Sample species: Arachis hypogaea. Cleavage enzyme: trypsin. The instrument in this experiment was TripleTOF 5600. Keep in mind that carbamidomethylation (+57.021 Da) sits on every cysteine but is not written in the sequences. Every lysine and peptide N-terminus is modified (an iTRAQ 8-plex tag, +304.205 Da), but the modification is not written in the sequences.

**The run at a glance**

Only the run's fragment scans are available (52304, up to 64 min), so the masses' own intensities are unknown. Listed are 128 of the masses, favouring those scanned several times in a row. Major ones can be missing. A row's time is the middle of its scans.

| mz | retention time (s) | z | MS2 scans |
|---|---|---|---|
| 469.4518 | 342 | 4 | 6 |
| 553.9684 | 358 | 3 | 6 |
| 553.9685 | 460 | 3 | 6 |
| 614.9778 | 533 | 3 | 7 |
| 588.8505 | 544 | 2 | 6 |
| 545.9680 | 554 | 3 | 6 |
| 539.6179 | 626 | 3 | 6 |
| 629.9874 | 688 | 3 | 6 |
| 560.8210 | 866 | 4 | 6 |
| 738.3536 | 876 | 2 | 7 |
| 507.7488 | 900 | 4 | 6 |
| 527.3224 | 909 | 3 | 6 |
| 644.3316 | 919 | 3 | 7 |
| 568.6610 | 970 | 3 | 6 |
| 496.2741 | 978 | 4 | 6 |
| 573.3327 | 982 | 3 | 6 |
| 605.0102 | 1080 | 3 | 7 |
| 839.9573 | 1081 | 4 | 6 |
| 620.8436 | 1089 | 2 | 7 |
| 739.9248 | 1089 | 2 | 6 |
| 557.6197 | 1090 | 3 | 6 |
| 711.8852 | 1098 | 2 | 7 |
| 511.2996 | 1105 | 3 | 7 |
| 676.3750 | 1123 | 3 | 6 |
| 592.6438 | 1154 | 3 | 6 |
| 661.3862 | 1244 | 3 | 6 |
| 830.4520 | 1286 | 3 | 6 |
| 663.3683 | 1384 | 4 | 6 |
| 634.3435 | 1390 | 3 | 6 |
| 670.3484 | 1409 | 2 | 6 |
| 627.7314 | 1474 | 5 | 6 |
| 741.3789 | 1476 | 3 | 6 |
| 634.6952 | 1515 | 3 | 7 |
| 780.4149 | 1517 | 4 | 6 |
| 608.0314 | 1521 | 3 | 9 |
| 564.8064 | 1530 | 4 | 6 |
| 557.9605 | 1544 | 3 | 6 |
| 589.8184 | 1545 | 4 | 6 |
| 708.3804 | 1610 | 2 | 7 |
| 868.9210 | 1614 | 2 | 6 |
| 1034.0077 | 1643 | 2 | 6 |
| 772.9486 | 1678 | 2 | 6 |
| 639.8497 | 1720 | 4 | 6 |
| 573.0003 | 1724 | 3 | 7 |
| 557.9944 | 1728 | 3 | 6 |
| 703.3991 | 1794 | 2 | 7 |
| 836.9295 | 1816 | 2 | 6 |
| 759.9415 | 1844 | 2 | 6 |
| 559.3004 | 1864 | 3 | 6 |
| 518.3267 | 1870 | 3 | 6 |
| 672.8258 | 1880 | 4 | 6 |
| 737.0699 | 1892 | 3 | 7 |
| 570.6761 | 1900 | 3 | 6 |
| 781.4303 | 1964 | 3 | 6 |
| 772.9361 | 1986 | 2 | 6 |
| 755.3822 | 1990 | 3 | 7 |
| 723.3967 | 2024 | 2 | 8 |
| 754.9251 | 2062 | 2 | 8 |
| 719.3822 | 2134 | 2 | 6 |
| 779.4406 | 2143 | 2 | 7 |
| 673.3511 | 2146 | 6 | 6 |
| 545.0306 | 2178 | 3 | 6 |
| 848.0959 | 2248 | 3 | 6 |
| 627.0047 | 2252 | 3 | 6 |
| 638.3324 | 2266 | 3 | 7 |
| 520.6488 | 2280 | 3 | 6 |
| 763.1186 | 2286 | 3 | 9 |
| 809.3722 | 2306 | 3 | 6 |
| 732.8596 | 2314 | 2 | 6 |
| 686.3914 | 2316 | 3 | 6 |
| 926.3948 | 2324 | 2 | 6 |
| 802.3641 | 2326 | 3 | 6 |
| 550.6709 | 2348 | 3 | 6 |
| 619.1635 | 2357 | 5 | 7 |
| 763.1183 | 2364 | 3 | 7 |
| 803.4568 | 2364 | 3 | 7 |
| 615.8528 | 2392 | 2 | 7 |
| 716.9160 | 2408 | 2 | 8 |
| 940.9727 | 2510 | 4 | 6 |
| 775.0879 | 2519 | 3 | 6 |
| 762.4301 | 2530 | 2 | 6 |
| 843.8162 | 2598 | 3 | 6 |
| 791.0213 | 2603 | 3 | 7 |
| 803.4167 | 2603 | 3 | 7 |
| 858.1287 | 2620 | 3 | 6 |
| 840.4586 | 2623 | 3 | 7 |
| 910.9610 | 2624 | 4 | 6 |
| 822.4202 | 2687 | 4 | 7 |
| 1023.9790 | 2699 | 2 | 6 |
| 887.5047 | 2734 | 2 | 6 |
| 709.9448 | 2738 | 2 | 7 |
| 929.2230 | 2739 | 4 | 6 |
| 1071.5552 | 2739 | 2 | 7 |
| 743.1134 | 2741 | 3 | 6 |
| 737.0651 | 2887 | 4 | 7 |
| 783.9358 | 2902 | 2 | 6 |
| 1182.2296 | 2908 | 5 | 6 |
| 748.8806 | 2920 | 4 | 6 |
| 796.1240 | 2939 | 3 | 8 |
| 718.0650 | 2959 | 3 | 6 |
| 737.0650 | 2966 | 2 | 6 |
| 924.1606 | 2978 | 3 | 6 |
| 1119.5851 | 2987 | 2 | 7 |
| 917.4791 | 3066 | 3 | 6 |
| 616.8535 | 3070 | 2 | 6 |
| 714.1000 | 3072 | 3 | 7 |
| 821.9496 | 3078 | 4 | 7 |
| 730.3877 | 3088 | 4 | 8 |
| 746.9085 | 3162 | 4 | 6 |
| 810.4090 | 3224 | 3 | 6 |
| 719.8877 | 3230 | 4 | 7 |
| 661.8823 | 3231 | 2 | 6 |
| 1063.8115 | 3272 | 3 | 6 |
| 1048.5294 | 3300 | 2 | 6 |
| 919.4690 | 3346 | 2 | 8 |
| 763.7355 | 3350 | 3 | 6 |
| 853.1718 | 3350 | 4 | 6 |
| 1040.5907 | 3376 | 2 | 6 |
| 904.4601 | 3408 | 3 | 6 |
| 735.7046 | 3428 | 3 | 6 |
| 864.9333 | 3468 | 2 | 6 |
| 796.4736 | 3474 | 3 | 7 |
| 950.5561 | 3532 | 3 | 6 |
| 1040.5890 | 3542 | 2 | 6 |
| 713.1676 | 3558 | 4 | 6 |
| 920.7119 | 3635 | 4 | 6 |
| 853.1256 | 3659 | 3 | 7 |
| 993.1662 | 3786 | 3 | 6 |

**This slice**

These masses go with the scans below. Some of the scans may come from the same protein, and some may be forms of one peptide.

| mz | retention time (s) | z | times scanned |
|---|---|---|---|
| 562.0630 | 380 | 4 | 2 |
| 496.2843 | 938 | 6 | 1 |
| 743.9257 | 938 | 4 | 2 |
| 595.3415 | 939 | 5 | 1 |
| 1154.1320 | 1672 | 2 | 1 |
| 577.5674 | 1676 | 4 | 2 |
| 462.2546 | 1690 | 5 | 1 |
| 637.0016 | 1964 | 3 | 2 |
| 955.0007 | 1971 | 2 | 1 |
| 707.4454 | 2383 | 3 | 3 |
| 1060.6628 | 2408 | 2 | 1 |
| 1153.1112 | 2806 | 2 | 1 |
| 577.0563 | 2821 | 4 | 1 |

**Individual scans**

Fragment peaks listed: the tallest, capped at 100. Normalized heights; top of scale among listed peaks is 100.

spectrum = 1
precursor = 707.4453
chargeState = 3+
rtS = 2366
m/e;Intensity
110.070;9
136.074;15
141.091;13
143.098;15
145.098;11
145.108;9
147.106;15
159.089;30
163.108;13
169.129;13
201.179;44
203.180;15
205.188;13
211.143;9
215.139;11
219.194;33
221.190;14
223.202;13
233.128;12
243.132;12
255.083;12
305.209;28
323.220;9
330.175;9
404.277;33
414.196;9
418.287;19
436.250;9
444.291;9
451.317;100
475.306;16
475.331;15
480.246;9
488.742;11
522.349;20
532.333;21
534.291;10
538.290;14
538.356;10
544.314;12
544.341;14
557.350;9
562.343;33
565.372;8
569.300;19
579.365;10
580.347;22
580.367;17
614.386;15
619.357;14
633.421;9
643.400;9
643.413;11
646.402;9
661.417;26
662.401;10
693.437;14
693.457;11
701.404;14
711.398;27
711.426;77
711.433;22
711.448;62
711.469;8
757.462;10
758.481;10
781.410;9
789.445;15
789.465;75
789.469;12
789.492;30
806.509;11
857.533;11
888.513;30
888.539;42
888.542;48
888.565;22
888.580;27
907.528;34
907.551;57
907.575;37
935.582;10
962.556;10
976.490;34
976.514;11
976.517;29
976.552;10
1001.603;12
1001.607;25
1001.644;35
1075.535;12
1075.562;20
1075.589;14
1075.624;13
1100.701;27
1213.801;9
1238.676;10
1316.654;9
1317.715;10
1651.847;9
Leading candidate: VASVQVIVIPVPYK
Match probability: 0.99
Close rivals: none found
From: proline--tRNA ligase (Ahy_B06g080798, A0A444YJ19)
Annotated peaks: 451.317 (y1) | 614.386 (y2) | 711.433 (y3) | 907.551 (y5) | 404.277 (b1) | 562.343 (b3) | 661.417 (b4) | 789.469 (b5) | 888.542 (b6) | 1001.644 (b7) | 1100.701 (b8) | 1213.801 (b9) | 544.341 (b3-H2O) | 643.413 (b4-H2O) | 633.421 (a4) | 136.074 (imm Y)

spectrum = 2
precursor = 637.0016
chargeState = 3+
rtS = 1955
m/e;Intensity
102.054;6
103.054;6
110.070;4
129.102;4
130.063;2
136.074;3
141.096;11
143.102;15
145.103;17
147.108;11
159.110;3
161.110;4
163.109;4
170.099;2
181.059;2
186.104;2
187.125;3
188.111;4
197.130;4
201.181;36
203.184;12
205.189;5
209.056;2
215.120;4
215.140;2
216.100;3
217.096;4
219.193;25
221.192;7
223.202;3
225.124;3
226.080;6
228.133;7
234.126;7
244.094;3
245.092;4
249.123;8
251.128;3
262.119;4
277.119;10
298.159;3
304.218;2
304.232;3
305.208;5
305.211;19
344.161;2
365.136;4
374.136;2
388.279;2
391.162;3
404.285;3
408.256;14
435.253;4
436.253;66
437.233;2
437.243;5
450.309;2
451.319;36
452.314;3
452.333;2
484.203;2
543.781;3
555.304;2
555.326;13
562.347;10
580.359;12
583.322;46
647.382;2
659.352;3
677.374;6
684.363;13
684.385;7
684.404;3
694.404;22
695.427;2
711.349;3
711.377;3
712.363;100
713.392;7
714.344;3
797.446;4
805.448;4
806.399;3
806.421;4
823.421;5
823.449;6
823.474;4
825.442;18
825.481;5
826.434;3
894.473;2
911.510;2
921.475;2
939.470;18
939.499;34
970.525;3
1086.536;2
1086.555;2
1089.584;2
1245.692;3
Leading candidate: MFEINFENEK
Match probability: 0.99
Close rivals: none found
From: proline--tRNA ligase (Ahy_B06g080798, A0A444YJ19)
Annotated peaks: 451.319 (y1) | 580.359 (y2) | 694.404 (y3) | 823.449 (y4) | 970.525 (y5) | 436.253 (b1) | 583.322 (b2) | 712.363 (b3) | 825.442 (b4) | 939.499 (b5) | 1086.555 (b6) | 562.347 (y2-H2O) | 677.374 (y3-NH3) | 805.448 (y4-H2O) | 806.421 (y4-NH3) | 921.475 (b5-H2O) | 408.256 (a1) | 555.326 (a2) | 684.363 (a3) | 216.100 (int(EN-CO)) | 226.080 (int(EN-H2O)) | 228.133 (int(IN)) | 234.126 (int(NF-CO)) | 244.094 (int(EN)) | 249.123 (int(FE-CO)) | 262.119 (int(NF)) | 277.119 (int(FE)) | 391.162 (int(NFE)) | 102.054 (imm E) | 305.211 (tag ion)

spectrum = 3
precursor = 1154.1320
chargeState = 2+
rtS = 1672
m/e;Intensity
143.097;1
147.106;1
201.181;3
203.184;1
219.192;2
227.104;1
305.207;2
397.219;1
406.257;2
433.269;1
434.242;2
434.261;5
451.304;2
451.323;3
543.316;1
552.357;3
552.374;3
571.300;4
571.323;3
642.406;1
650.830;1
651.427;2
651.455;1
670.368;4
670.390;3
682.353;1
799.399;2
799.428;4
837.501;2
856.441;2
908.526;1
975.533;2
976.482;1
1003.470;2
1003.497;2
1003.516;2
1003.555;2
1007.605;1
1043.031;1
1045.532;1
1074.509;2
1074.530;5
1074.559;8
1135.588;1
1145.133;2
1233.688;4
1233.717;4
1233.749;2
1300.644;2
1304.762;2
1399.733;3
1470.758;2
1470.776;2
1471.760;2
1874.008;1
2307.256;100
Leading candidate: EHVEGFAPEVAWVTK
Match probability: 0.99
Close rivals: none found
From: proline--tRNA ligase (Ahy_B06g080798, A0A444YJ19)
Annotated peaks: 451.323 (y1) | 552.374 (y2) | 651.427 (y3) | 837.501 (y4) | 1007.605 (y6) | 1233.717 (y8) | 1304.762 (y9) | 1874.008 (y14) | 434.261 (b1) | 571.323 (b2) | 670.390 (b3) | 799.428 (b4) | 856.441 (b5) | 1003.516 (b6) | 1074.559 (b7) | 1300.644 (b9) | 650.830 (b9++) | 1399.733 (b10) | 1470.758 (b11) | 406.257 (a1) | 543.316 (a2) | 1145.133 (precursor-H2O++) | 2307.256 (precursor) | 1471.760 (b11 13C)

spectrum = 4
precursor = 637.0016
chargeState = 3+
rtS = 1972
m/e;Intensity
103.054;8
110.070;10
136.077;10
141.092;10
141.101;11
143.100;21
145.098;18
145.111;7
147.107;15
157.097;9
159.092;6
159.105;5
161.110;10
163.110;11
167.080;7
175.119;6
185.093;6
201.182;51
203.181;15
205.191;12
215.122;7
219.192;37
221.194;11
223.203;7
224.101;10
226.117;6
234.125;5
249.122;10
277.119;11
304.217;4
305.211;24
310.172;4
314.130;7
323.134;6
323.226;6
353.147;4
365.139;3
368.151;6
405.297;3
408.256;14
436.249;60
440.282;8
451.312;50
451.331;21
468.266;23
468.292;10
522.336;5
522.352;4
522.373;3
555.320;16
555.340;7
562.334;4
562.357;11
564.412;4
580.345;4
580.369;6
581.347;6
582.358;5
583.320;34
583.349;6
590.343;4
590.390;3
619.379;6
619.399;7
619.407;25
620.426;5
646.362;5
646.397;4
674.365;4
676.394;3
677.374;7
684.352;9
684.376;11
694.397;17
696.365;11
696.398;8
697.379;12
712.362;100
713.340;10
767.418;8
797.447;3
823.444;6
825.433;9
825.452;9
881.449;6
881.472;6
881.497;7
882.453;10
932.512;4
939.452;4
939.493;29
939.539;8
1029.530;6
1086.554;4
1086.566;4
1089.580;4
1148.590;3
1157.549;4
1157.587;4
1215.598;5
Same precursor as scan 2 and at about the same time. Shared peaks include scan 2's b3, b4, b5, b6, y1, y2, y3 and y4.
Leading candidate: MFEINFENEK
Match probability: 0.99
Close rivals: none found
From: proline--tRNA ligase (Ahy_B06g080798, A0A444YJ19)
Annotated peaks: 451.312 (y1) | 580.369 (y2) | 694.397 (y3) | 823.444 (y4) | 436.249 (b1) | 583.320 (b2) | 712.362 (b3) | 825.452 (b4) | 939.493 (b5) | 1086.554 (b6) | 1215.598 (b7) | 562.357 (y2-H2O) | 676.394 (y3-H2O) | 677.374 (y3-NH3) | 408.256 (a1) | 555.320 (a2) | 684.376 (a3) | 797.447 (a4) | 305.211 (tag ion)

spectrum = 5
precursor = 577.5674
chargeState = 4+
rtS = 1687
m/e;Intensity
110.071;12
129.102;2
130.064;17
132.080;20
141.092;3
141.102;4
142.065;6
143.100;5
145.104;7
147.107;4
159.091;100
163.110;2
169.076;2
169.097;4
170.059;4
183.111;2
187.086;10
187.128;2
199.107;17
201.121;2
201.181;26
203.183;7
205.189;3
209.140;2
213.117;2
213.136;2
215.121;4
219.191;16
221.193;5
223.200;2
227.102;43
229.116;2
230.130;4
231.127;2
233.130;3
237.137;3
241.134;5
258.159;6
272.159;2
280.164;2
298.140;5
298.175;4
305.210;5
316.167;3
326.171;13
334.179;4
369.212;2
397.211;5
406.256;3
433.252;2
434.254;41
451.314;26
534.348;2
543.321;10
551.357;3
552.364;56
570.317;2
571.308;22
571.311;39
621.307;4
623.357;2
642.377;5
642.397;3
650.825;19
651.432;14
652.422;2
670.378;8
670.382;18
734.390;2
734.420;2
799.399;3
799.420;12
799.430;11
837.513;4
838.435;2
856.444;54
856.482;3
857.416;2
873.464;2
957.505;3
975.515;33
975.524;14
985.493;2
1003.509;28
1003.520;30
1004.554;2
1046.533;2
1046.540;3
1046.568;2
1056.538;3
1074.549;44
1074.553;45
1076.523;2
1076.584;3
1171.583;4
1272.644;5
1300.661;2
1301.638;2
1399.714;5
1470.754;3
The same neutral mass as scan 3, in a different charge state and at about the same time. The peaks in common include scan 3's b9, b9++, b10, b11, y1, y2, y3 and y4.
Leading candidate: EHVEGFAPEVAWVTK
Match probability: 0.99
Close rivals: none found
From: proline--tRNA ligase (Ahy_B06g080798, A0A444YJ19)
Annotated peaks: 451.314 (y1) | 552.364 (y2) | 651.432 (y3) | 837.513 (y4) | 434.254 (b1) | 571.311 (b2) | 670.382 (b3) | 799.430 (b4) | 856.444 (b5) | 1003.520 (b6) | 1074.553 (b7) | 1300.661 (b9) | 650.825 (b9++) | 1399.714 (b10) | 1470.754 (b11) | 534.348 (y2-H2O) | 838.435 (b5-H2O) | 985.493 (b6-H2O) | 1056.538 (b7-H2O) | 406.256 (a1) | 543.321 (a2) | 975.515 (a6) | 1272.644 (a9) | 141.102 (int(AP-CO)) | 169.097 (int(AP)) | 183.111 (int(VT-H2O)) | 199.107 (int(PE-CO)) | 201.121 (int(VT)) | 227.102 (int(PE)) | 229.116 (int(VE)) | 298.140 (int(APE)) | 316.167 (int(FAP)) | 326.171 (int(PEV)) | 110.071 (imm H) | 159.091 (imm W) | 305.210 (tag ion)

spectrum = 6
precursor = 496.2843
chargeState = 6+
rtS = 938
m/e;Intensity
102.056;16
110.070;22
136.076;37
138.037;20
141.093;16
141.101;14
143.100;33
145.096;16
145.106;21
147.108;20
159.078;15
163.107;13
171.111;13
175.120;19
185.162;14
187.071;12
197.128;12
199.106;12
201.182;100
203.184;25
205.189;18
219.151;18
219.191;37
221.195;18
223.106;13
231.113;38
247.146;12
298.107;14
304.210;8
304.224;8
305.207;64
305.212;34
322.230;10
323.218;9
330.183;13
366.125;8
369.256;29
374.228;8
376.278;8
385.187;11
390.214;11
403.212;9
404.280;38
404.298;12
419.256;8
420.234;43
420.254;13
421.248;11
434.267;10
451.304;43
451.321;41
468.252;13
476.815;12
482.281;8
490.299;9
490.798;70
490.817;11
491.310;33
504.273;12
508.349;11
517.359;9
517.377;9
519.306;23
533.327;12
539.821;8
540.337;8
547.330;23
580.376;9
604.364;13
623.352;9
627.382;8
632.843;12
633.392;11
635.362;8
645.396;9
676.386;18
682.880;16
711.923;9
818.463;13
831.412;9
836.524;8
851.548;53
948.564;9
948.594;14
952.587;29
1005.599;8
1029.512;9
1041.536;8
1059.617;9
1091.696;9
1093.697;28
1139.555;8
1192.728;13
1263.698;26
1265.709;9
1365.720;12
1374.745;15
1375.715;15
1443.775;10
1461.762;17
Leading candidate: KNEIVFTAPTGEEINNRK
Match probability: 0.99
Close rivals: none found
From: MBD domain-containing protein (Ahy_A01g001226, A0A445EME7)
Annotated peaks: 451.321 (y1) | 304.210 (y2++) | 948.594 (y5) | 1263.698 (y8) | 682.880 (y9++) | 369.256 (b1++) | 851.548 (b2) | 490.798 (b3++) | 1093.697 (b4) | 1192.728 (b5) | 818.463 (y4-NH3) | 1059.617 (y6-H2O) | 623.352 (y8-H2O++) | 1443.775 (y10-H2O) | 482.281 (b3-NH3++) | 711.923 (b7-H2O++) | 952.587 (a3) | 102.056 (imm E) | 305.212 (tag ion)

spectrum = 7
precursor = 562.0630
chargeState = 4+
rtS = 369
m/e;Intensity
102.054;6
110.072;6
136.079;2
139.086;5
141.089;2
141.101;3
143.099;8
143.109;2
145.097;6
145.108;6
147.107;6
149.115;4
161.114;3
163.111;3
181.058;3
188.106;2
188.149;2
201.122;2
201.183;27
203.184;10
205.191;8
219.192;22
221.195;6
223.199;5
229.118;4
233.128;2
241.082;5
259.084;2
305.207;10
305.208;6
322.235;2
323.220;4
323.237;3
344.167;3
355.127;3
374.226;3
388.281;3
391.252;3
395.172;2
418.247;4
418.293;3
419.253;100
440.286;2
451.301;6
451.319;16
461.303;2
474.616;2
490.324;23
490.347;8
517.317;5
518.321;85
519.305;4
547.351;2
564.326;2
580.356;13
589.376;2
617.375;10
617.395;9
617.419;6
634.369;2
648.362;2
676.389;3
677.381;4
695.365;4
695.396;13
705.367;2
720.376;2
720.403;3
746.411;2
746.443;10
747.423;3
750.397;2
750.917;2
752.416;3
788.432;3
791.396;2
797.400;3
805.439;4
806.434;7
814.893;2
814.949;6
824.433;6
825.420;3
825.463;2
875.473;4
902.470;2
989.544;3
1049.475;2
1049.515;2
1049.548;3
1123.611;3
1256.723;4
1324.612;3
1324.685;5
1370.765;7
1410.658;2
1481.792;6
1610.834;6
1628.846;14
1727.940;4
Leading candidate: NVVEENKEDEK
Match probability: 0.99
Close rivals: none found
From: MBD domain-containing protein (Ahy_A01g001226, A0A445EME7)
Annotated peaks: 451.319 (y1) | 580.356 (y2) | 695.396 (y3) | 824.433 (y4) | 1256.723 (y5) | 1370.765 (y6) | 750.397 (y7++) | 1628.846 (y8) | 814.949 (y8++) | 1727.940 (y9) | 419.253 (b1) | 518.321 (b2) | 617.395 (b3) | 746.443 (b4) | 875.473 (b5) | 677.381 (y3-H2O) | 806.434 (y4-H2O) | 1481.792 (y7-H2O) | 1610.834 (y8-H2O) | 490.324 (a2) | 201.122 (int(VE-CO)) | 229.118 (int(VE)) | 547.351 (int(NK)) | 676.389 (int(ENK)) | 102.054 (imm E)

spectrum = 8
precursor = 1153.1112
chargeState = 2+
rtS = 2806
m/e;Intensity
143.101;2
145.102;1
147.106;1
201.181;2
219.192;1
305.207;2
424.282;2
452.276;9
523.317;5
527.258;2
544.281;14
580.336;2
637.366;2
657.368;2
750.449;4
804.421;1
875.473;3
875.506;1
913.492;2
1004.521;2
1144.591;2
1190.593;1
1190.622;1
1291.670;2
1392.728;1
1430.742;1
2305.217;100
Leading candidate: FAGGLYTTSVEAFIPNTGR
Match probability: 0.99
Close rivals: none found
From: proline--tRNA ligase (Ahy_B06g080798, A0A444YJ19)
Annotated peaks: 544.281 (y5) | 657.368 (y6) | 804.421 (y7) | 875.473 (y8) | 1004.521 (y9) | 1190.622 (y11) | 1291.670 (y12) | 1392.728 (y13) | 452.276 (b1) | 523.317 (b2) | 580.336 (b3) | 637.366 (b4) | 750.449 (b5) | 913.492 (b6) | 1430.742 (b11) | 527.258 (y5-NH3) | 424.282 (a1) | 1144.591 (precursor-NH3++) | 2305.217 (precursor)

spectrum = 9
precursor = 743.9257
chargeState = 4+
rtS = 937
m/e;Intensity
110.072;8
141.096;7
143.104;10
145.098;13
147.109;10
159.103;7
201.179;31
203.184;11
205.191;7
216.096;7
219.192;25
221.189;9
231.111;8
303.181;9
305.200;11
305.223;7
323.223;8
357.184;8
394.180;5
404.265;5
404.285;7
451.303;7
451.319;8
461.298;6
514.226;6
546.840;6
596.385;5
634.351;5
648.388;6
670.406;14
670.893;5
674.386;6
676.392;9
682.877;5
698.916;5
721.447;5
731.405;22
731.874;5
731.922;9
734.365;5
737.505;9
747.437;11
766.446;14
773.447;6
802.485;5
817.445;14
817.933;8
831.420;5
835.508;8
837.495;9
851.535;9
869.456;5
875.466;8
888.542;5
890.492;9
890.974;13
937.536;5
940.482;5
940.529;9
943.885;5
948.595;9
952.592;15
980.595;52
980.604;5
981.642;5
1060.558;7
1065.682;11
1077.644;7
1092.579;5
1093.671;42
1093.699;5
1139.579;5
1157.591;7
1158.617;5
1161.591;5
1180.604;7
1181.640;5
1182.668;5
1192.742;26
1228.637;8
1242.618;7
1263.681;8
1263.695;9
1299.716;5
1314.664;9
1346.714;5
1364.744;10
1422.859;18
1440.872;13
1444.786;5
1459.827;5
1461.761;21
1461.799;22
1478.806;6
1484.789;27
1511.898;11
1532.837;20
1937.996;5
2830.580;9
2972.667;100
The same neutral mass as scan 6, in a different charge state and at about the same time. The peaks in common include scan 6's b5, y1, y5, y8 and y9++.
Leading candidate: KNEIVFTAPTGEEINNRK
Match probability: 0.99
Close rivals: none found
From: MBD domain-containing protein (Ahy_A01g001226, A0A445EME7)
Annotated peaks: 451.319 (y1) | 835.508 (y4) | 948.595 (y5) | 1077.644 (y6) | 1263.695 (y8) | 1364.744 (y9) | 682.877 (y9++) | 1461.799 (y10) | 731.405 (y10++) | 1532.837 (y11) | 817.445 (y12++) | 890.974 (y13++) | 940.529 (y14++) | 737.505 (b1) | 980.595 (b3) | 1093.671 (b4) | 1192.742 (b5) | 670.406 (b6++) | 1440.872 (b7) | 1511.898 (b8) | 1346.714 (y9-H2O) | 1444.786 (y10-NH3) | 1422.859 (b7-H2O) | 747.437 (b8-H2O++) | 952.592 (a3)

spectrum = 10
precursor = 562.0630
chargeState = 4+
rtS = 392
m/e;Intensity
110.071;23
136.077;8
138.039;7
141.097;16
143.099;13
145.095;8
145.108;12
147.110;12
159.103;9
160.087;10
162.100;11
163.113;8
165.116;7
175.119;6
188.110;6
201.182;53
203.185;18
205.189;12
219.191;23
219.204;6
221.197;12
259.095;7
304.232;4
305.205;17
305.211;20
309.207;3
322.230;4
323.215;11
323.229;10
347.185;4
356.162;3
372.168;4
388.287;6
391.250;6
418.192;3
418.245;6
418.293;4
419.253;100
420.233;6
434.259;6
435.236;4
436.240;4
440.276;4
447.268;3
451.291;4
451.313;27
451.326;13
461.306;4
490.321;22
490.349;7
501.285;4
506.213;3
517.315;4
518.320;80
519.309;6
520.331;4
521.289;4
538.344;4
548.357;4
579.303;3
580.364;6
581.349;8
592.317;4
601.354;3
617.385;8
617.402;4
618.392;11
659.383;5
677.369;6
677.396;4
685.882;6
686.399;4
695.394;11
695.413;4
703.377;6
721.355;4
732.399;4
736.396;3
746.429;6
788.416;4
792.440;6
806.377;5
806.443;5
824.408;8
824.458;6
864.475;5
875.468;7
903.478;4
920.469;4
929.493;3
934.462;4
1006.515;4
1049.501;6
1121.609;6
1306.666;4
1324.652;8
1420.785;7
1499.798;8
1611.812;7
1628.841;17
Same precursor as scan 7 and at about the same time. Recurring here: that scan's b1, b2, b3, b4, b5, y1, y2 and y8.
Leading candidate: NVVEENKEDEK
Match probability: 0.99
Close rivals: none found
From: MBD domain-containing protein (Ahy_A01g001226, A0A445EME7)
Annotated peaks: 451.313 (y1) | 580.364 (y2) | 685.882 (y6++) | 1499.798 (y7) | 1628.841 (y8) | 419.253 (b1) | 518.320 (b2) | 617.385 (b3) | 746.429 (b4) | 875.468 (b5) | 677.369 (y3-H2O) | 1611.812 (y8-NH3) | 501.285 (b2-NH3) | 391.250 (a1) | 490.321 (a2) | 305.211 (tag ion)

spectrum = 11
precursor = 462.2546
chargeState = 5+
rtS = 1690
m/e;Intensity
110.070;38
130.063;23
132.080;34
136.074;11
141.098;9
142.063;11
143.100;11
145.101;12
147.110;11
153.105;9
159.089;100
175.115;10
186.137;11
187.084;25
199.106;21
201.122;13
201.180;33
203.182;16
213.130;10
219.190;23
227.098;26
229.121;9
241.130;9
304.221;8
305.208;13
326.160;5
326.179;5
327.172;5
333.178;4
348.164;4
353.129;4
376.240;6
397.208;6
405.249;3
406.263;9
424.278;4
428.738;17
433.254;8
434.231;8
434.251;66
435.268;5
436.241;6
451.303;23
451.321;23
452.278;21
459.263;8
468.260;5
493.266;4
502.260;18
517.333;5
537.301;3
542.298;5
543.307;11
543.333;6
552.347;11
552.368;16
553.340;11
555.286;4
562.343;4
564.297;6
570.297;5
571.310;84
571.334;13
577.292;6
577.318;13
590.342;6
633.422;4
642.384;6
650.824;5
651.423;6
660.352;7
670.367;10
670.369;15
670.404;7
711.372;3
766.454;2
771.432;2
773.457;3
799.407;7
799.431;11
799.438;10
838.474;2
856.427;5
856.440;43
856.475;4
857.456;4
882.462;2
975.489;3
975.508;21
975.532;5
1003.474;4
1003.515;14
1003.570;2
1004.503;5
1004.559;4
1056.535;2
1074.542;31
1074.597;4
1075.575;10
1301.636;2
The same neutral mass as scan 5, at another charge and at about the same time. Shared peaks include that scan's b4, b5, b6, b7, b9++, y1, y2 and y3.
Leading candidate: EHVEGFAPEVAWVTK
Match probability: 0.99
Close rivals: none found
From: proline--tRNA ligase (Ahy_B06g080798, A0A444YJ19)
Annotated peaks: 451.321 (y1) | 552.368 (y2) | 651.423 (y3) | 434.251 (b1) | 571.310 (b2) | 799.431 (b4) | 856.440 (b5) | 1003.515 (b6) | 502.260 (b6++) | 1074.542 (b7) | 650.824 (b9++) | 633.422 (y3-H2O) | 493.266 (b6-H2O++) | 1056.535 (b7-H2O) | 577.292 (b8-H2O++) | 406.263 (a1) | 642.384 (a3) | 771.432 (a4) | 397.208 (int(APEV)) | 110.070 (imm H) | 159.089 (imm W)

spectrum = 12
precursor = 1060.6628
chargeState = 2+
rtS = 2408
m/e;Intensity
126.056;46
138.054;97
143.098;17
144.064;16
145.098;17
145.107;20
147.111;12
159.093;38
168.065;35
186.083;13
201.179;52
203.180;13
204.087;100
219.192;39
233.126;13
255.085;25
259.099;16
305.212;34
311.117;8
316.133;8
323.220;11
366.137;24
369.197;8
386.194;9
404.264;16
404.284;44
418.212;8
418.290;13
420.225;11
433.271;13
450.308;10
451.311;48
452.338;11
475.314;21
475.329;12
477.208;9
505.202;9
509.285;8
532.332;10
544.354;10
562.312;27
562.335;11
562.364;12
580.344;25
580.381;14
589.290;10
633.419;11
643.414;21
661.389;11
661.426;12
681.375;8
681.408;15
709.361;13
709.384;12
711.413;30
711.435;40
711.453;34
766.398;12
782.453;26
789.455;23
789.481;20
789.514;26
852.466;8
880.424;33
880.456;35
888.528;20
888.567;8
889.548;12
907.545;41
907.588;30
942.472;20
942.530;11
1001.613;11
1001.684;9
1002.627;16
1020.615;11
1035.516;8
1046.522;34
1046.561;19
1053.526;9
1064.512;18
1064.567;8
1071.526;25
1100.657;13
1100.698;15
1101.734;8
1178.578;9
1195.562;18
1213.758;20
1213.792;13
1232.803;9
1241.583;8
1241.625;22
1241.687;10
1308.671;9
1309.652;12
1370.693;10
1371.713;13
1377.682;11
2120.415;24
The same neutral mass as scan 1, at another charge. The peaks in common include that scan's b1, b4, b5, b8, b9, y1, y3 and y5.
Leading candidate: VASVQVIVIPVPYK
Match probability: 0.99
Close rivals: none found
From: proline--tRNA ligase (Ahy_B06g080798, A0A444YJ19)
Annotated peaks: 451.311 (y1) | 711.435 (y3) | 907.545 (y5) | 1232.803 (y8) | 404.284 (b1) | 475.314 (b2) | 661.426 (b4) | 789.481 (b5) | 1001.613 (b7) | 1100.698 (b8) | 1213.792 (b9) | 643.414 (b4-H2O) | 305.212 (tag ion)

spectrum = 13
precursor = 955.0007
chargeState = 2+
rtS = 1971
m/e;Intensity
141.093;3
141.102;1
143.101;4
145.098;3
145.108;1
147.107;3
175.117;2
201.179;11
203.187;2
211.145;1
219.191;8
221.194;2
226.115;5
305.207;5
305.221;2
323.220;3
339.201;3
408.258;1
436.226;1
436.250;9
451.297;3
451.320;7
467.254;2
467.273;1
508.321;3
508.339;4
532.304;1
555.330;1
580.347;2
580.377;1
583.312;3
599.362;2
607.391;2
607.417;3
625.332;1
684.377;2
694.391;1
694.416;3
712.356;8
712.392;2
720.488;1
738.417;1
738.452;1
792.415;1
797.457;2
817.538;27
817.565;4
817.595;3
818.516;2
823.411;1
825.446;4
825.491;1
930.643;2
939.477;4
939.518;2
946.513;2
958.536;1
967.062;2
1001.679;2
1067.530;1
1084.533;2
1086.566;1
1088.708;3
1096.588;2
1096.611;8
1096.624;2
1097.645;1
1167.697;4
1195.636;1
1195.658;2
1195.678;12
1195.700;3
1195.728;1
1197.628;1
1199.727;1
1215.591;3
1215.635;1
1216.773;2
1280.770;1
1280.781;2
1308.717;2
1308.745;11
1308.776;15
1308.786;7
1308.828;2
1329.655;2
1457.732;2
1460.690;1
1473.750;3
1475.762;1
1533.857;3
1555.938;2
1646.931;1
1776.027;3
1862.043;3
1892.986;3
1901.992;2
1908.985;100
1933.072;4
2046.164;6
Same neutral mass as scan 2, in a different charge state and at about the same time. Shared peaks include that scan's b1, b2, b3, b4, b6, y1 and y3.
Leading candidate: MFEINFENEK
Match probability: 0.90
Close rivals: none found
From: proline--tRNA ligase (Ahy_B06g080798, A0A444YJ19)
Annotated peaks: 451.320 (y1) | 694.416 (y3) | 1197.628 (y7) | 1473.750 (y9) | 436.250 (b1) | 583.312 (b2) | 712.356 (b3) | 825.446 (b4) | 939.477 (b5) | 1086.566 (b6) | 1215.591 (b7) | 1329.655 (b8) | 1067.530 (y6-NH3) | 408.258 (a1) | 555.330 (a2) | 684.377 (a3) | 1908.985 (precursor)

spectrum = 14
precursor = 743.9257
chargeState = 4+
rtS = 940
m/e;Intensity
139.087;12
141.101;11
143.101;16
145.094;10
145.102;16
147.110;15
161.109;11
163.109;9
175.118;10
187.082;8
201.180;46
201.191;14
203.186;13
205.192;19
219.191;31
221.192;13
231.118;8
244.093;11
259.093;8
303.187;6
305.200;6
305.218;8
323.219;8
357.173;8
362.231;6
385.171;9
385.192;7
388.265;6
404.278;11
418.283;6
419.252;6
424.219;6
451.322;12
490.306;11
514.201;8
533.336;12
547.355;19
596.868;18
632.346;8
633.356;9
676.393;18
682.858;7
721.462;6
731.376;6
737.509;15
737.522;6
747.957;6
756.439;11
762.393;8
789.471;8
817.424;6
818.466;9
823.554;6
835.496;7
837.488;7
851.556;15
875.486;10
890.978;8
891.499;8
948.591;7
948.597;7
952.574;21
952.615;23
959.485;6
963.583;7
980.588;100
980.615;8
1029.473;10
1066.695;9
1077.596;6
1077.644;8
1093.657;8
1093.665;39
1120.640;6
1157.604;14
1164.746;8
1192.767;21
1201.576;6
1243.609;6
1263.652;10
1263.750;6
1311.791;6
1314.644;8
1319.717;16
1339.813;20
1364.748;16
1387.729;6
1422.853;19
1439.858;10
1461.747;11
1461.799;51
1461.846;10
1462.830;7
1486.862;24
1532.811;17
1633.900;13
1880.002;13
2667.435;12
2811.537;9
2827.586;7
The same precursor as scan 9 and at about the same time. Recurring here: scan 9's y1, y4, y5, y6, y9, y10, y11 and y13++.
Leading candidate: KNEIVFTAPTGEEINNRK
Match probability: 0.99
Close rivals: none found
From: MBD domain-containing protein (Ahy_A01g001226, A0A445EME7)
Annotated peaks: 451.322 (y1) | 721.462 (y3) | 835.496 (y4) | 948.591 (y5) | 1077.644 (y6) | 632.346 (y8++) | 1364.748 (y9) | 1461.799 (y10) | 1532.811 (y11) | 1633.900 (y12) | 890.978 (y13++) | 1880.002 (y14) | 737.509 (b1) | 851.556 (b2) | 980.588 (b3) | 1093.665 (b4) | 547.355 (b4++) | 1192.767 (b5) | 596.868 (b5++) | 1339.813 (b6) | 818.466 (y4-NH3) | 963.583 (b3-NH3) | 1422.853 (b7-H2O) | 747.957 (b8-NH3++) | 823.554 (a2) | 952.615 (a3) | 385.171 (int(PTGE)) | 385.192 (int(NNR))

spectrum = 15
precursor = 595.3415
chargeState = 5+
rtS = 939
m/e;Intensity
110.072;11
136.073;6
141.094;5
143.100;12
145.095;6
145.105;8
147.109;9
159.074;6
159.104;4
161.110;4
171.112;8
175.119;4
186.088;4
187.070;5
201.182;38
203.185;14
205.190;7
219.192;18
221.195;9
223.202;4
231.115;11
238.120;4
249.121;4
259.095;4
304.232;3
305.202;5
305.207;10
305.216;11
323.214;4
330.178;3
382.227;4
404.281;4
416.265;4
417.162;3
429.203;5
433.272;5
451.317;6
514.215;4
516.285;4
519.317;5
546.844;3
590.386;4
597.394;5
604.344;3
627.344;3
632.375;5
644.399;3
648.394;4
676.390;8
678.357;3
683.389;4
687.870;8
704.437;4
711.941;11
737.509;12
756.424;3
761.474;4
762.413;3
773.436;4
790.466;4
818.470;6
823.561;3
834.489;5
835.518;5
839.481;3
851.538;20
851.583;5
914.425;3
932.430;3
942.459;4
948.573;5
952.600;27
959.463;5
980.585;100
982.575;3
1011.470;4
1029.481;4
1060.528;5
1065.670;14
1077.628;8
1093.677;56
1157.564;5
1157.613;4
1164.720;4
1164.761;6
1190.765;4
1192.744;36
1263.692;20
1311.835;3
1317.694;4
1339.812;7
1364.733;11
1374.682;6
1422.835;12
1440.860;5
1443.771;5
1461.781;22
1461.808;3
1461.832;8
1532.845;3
The same neutral mass as scan 9, in a different charge state and at about the same time. Recurring here: scan 9's b7, y1, y5, y6, y8, y9, y10 and y11.
Leading candidate: KNEIVFTAPTGEEINNRK
Match probability: 0.99
Close rivals: none found
From: MBD domain-containing protein (Ahy_A01g001226, A0A445EME7)
Annotated peaks: 451.317 (y1) | 948.573 (y5) | 1077.628 (y6) | 1263.692 (y8) | 1364.733 (y9) | 1461.808 (y10) | 1532.845 (y11) | 627.344 (y14+++) | 737.509 (b1) | 980.585 (b3) | 1093.677 (b4) | 1192.744 (b5) | 1339.812 (b6) | 1440.860 (b7) | 590.386 (y2-NH3) | 704.437 (y3-NH3) | 818.470 (y4-NH3) | 1443.771 (y10-H2O) | 1422.835 (b7-H2O) | 711.941 (b7-H2O++) | 823.561 (a2) | 952.600 (a3) | 159.074 (int(TG)) | 187.070 (int(GE)) | 249.121 (int(FT)) | 417.162 (int(TGEE)) | 514.215 (int(PTGEE))

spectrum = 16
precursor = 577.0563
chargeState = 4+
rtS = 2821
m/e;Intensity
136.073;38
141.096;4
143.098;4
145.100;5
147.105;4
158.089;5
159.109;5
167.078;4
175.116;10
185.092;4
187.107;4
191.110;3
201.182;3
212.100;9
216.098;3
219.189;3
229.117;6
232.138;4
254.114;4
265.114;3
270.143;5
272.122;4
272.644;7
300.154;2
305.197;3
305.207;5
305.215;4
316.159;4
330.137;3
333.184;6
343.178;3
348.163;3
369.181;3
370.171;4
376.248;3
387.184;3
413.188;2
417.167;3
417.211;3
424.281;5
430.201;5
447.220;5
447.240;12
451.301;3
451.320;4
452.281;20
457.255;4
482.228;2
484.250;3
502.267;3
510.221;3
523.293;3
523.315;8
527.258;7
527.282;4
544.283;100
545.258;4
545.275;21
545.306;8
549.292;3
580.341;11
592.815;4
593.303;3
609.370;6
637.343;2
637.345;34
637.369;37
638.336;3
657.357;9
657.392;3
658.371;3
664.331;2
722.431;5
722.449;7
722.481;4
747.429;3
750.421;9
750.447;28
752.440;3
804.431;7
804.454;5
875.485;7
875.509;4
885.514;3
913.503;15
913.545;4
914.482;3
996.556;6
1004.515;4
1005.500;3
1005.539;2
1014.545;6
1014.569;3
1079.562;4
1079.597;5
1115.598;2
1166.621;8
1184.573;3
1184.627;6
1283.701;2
Same neutral mass as scan 8, at another charge and at about the same time. The peaks in common include scan 8's b4, b5, b6, y5, y6, y7, y8 and y9.
Leading candidate: FAGGLYTTSVEAFIPNTGR
Match probability: 0.99
Close rivals: none found
From: proline--tRNA ligase (Ahy_B06g080798, A0A444YJ19)
Annotated peaks: 175.116 (y1) | 232.138 (y2) | 333.184 (y3) | 447.240 (y4) | 544.283 (y5) | 272.644 (y5++) | 657.357 (y6) | 804.431 (y7) | 875.485 (y8) | 1004.515 (y9) | 452.281 (b1) | 523.315 (b2) | 580.341 (b3) | 637.369 (b4) | 750.447 (b5) | 913.503 (b6) | 1014.545 (b7) | 1115.598 (b8) | 158.089 (y1-NH3) | 316.159 (y3-NH3) | 430.201 (y4-NH3) | 527.258 (y5-NH3) | 637.343 (y12-H2O++) | 996.556 (b7-H2O) | 1184.627 (b9-H2O) | 1283.701 (b10-H2O) | 424.281 (a1) | 722.449 (a5) | 885.514 (a6) | 187.107 (int(SV)) | 216.098 (int(NT)) | 229.117 (int(VE)) | 300.154 (int(VEA)) | 370.171 (int(PNTG)) | 387.184 (int(SVEA)) | 447.220 (int(VEAF)) | 136.073 (imm Y)

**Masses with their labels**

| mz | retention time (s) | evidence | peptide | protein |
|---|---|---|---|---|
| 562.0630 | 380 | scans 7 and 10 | NVVEENKEDEK | MBD domain-containing protein (A0A445EME7) |
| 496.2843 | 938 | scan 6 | KNEIVFTAPTGEEINNRK | MBD domain-containing protein (A0A445EME7) |
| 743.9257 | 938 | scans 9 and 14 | KNEIVFTAPTGEEINNRK | MBD domain-containing protein (A0A445EME7) |
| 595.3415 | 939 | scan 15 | KNEIVFTAPTGEEINNRK | MBD domain-containing protein (A0A445EME7) |
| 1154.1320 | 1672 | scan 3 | EHVEGFAPEVAWVTK | proline--tRNA ligase (A0A444YJ19) |
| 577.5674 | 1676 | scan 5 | EHVEGFAPEVAWVTK | proline--tRNA ligase (A0A444YJ19) |
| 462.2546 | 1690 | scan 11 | EHVEGFAPEVAWVTK | proline--tRNA ligase (A0A444YJ19) |
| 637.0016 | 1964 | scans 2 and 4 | MFEINFENEK | proline--tRNA ligase (A0A444YJ19) |
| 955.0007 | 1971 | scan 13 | MFEINFENEK | proline--tRNA ligase (A0A444YJ19) |
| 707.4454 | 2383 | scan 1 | VASVQVIVIPVPYK | proline--tRNA ligase (A0A444YJ19) |
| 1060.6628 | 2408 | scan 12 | VASVQVIVIPVPYK | proline--tRNA ligase (A0A444YJ19) |
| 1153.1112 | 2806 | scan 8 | FAGGLYTTSVEAFIPNTGR | proline--tRNA ligase (A0A444YJ19) |
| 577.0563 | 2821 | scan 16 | FAGGLYTTSVEAFIPNTGR | proline--tRNA ligase (A0A444YJ19) |

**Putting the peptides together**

- Scans 1, 2, 3, 4, 5, 8, 11, 12, 13 and 16: 4 peptides of proline--tRNA ligase (Ahy_B06g080798, A0A444YJ19). These scans cover residues 105-119, 229-247, 264-273 and 310-323 of its 530 residues.
- Scans 6, 7, 9, 10, 14 and 15: 2 peptides of MBD domain-containing protein (Ahy_A01g001226, A0A445EME7). These scans cover residues 39-56 and 152-162 of its 288 residues.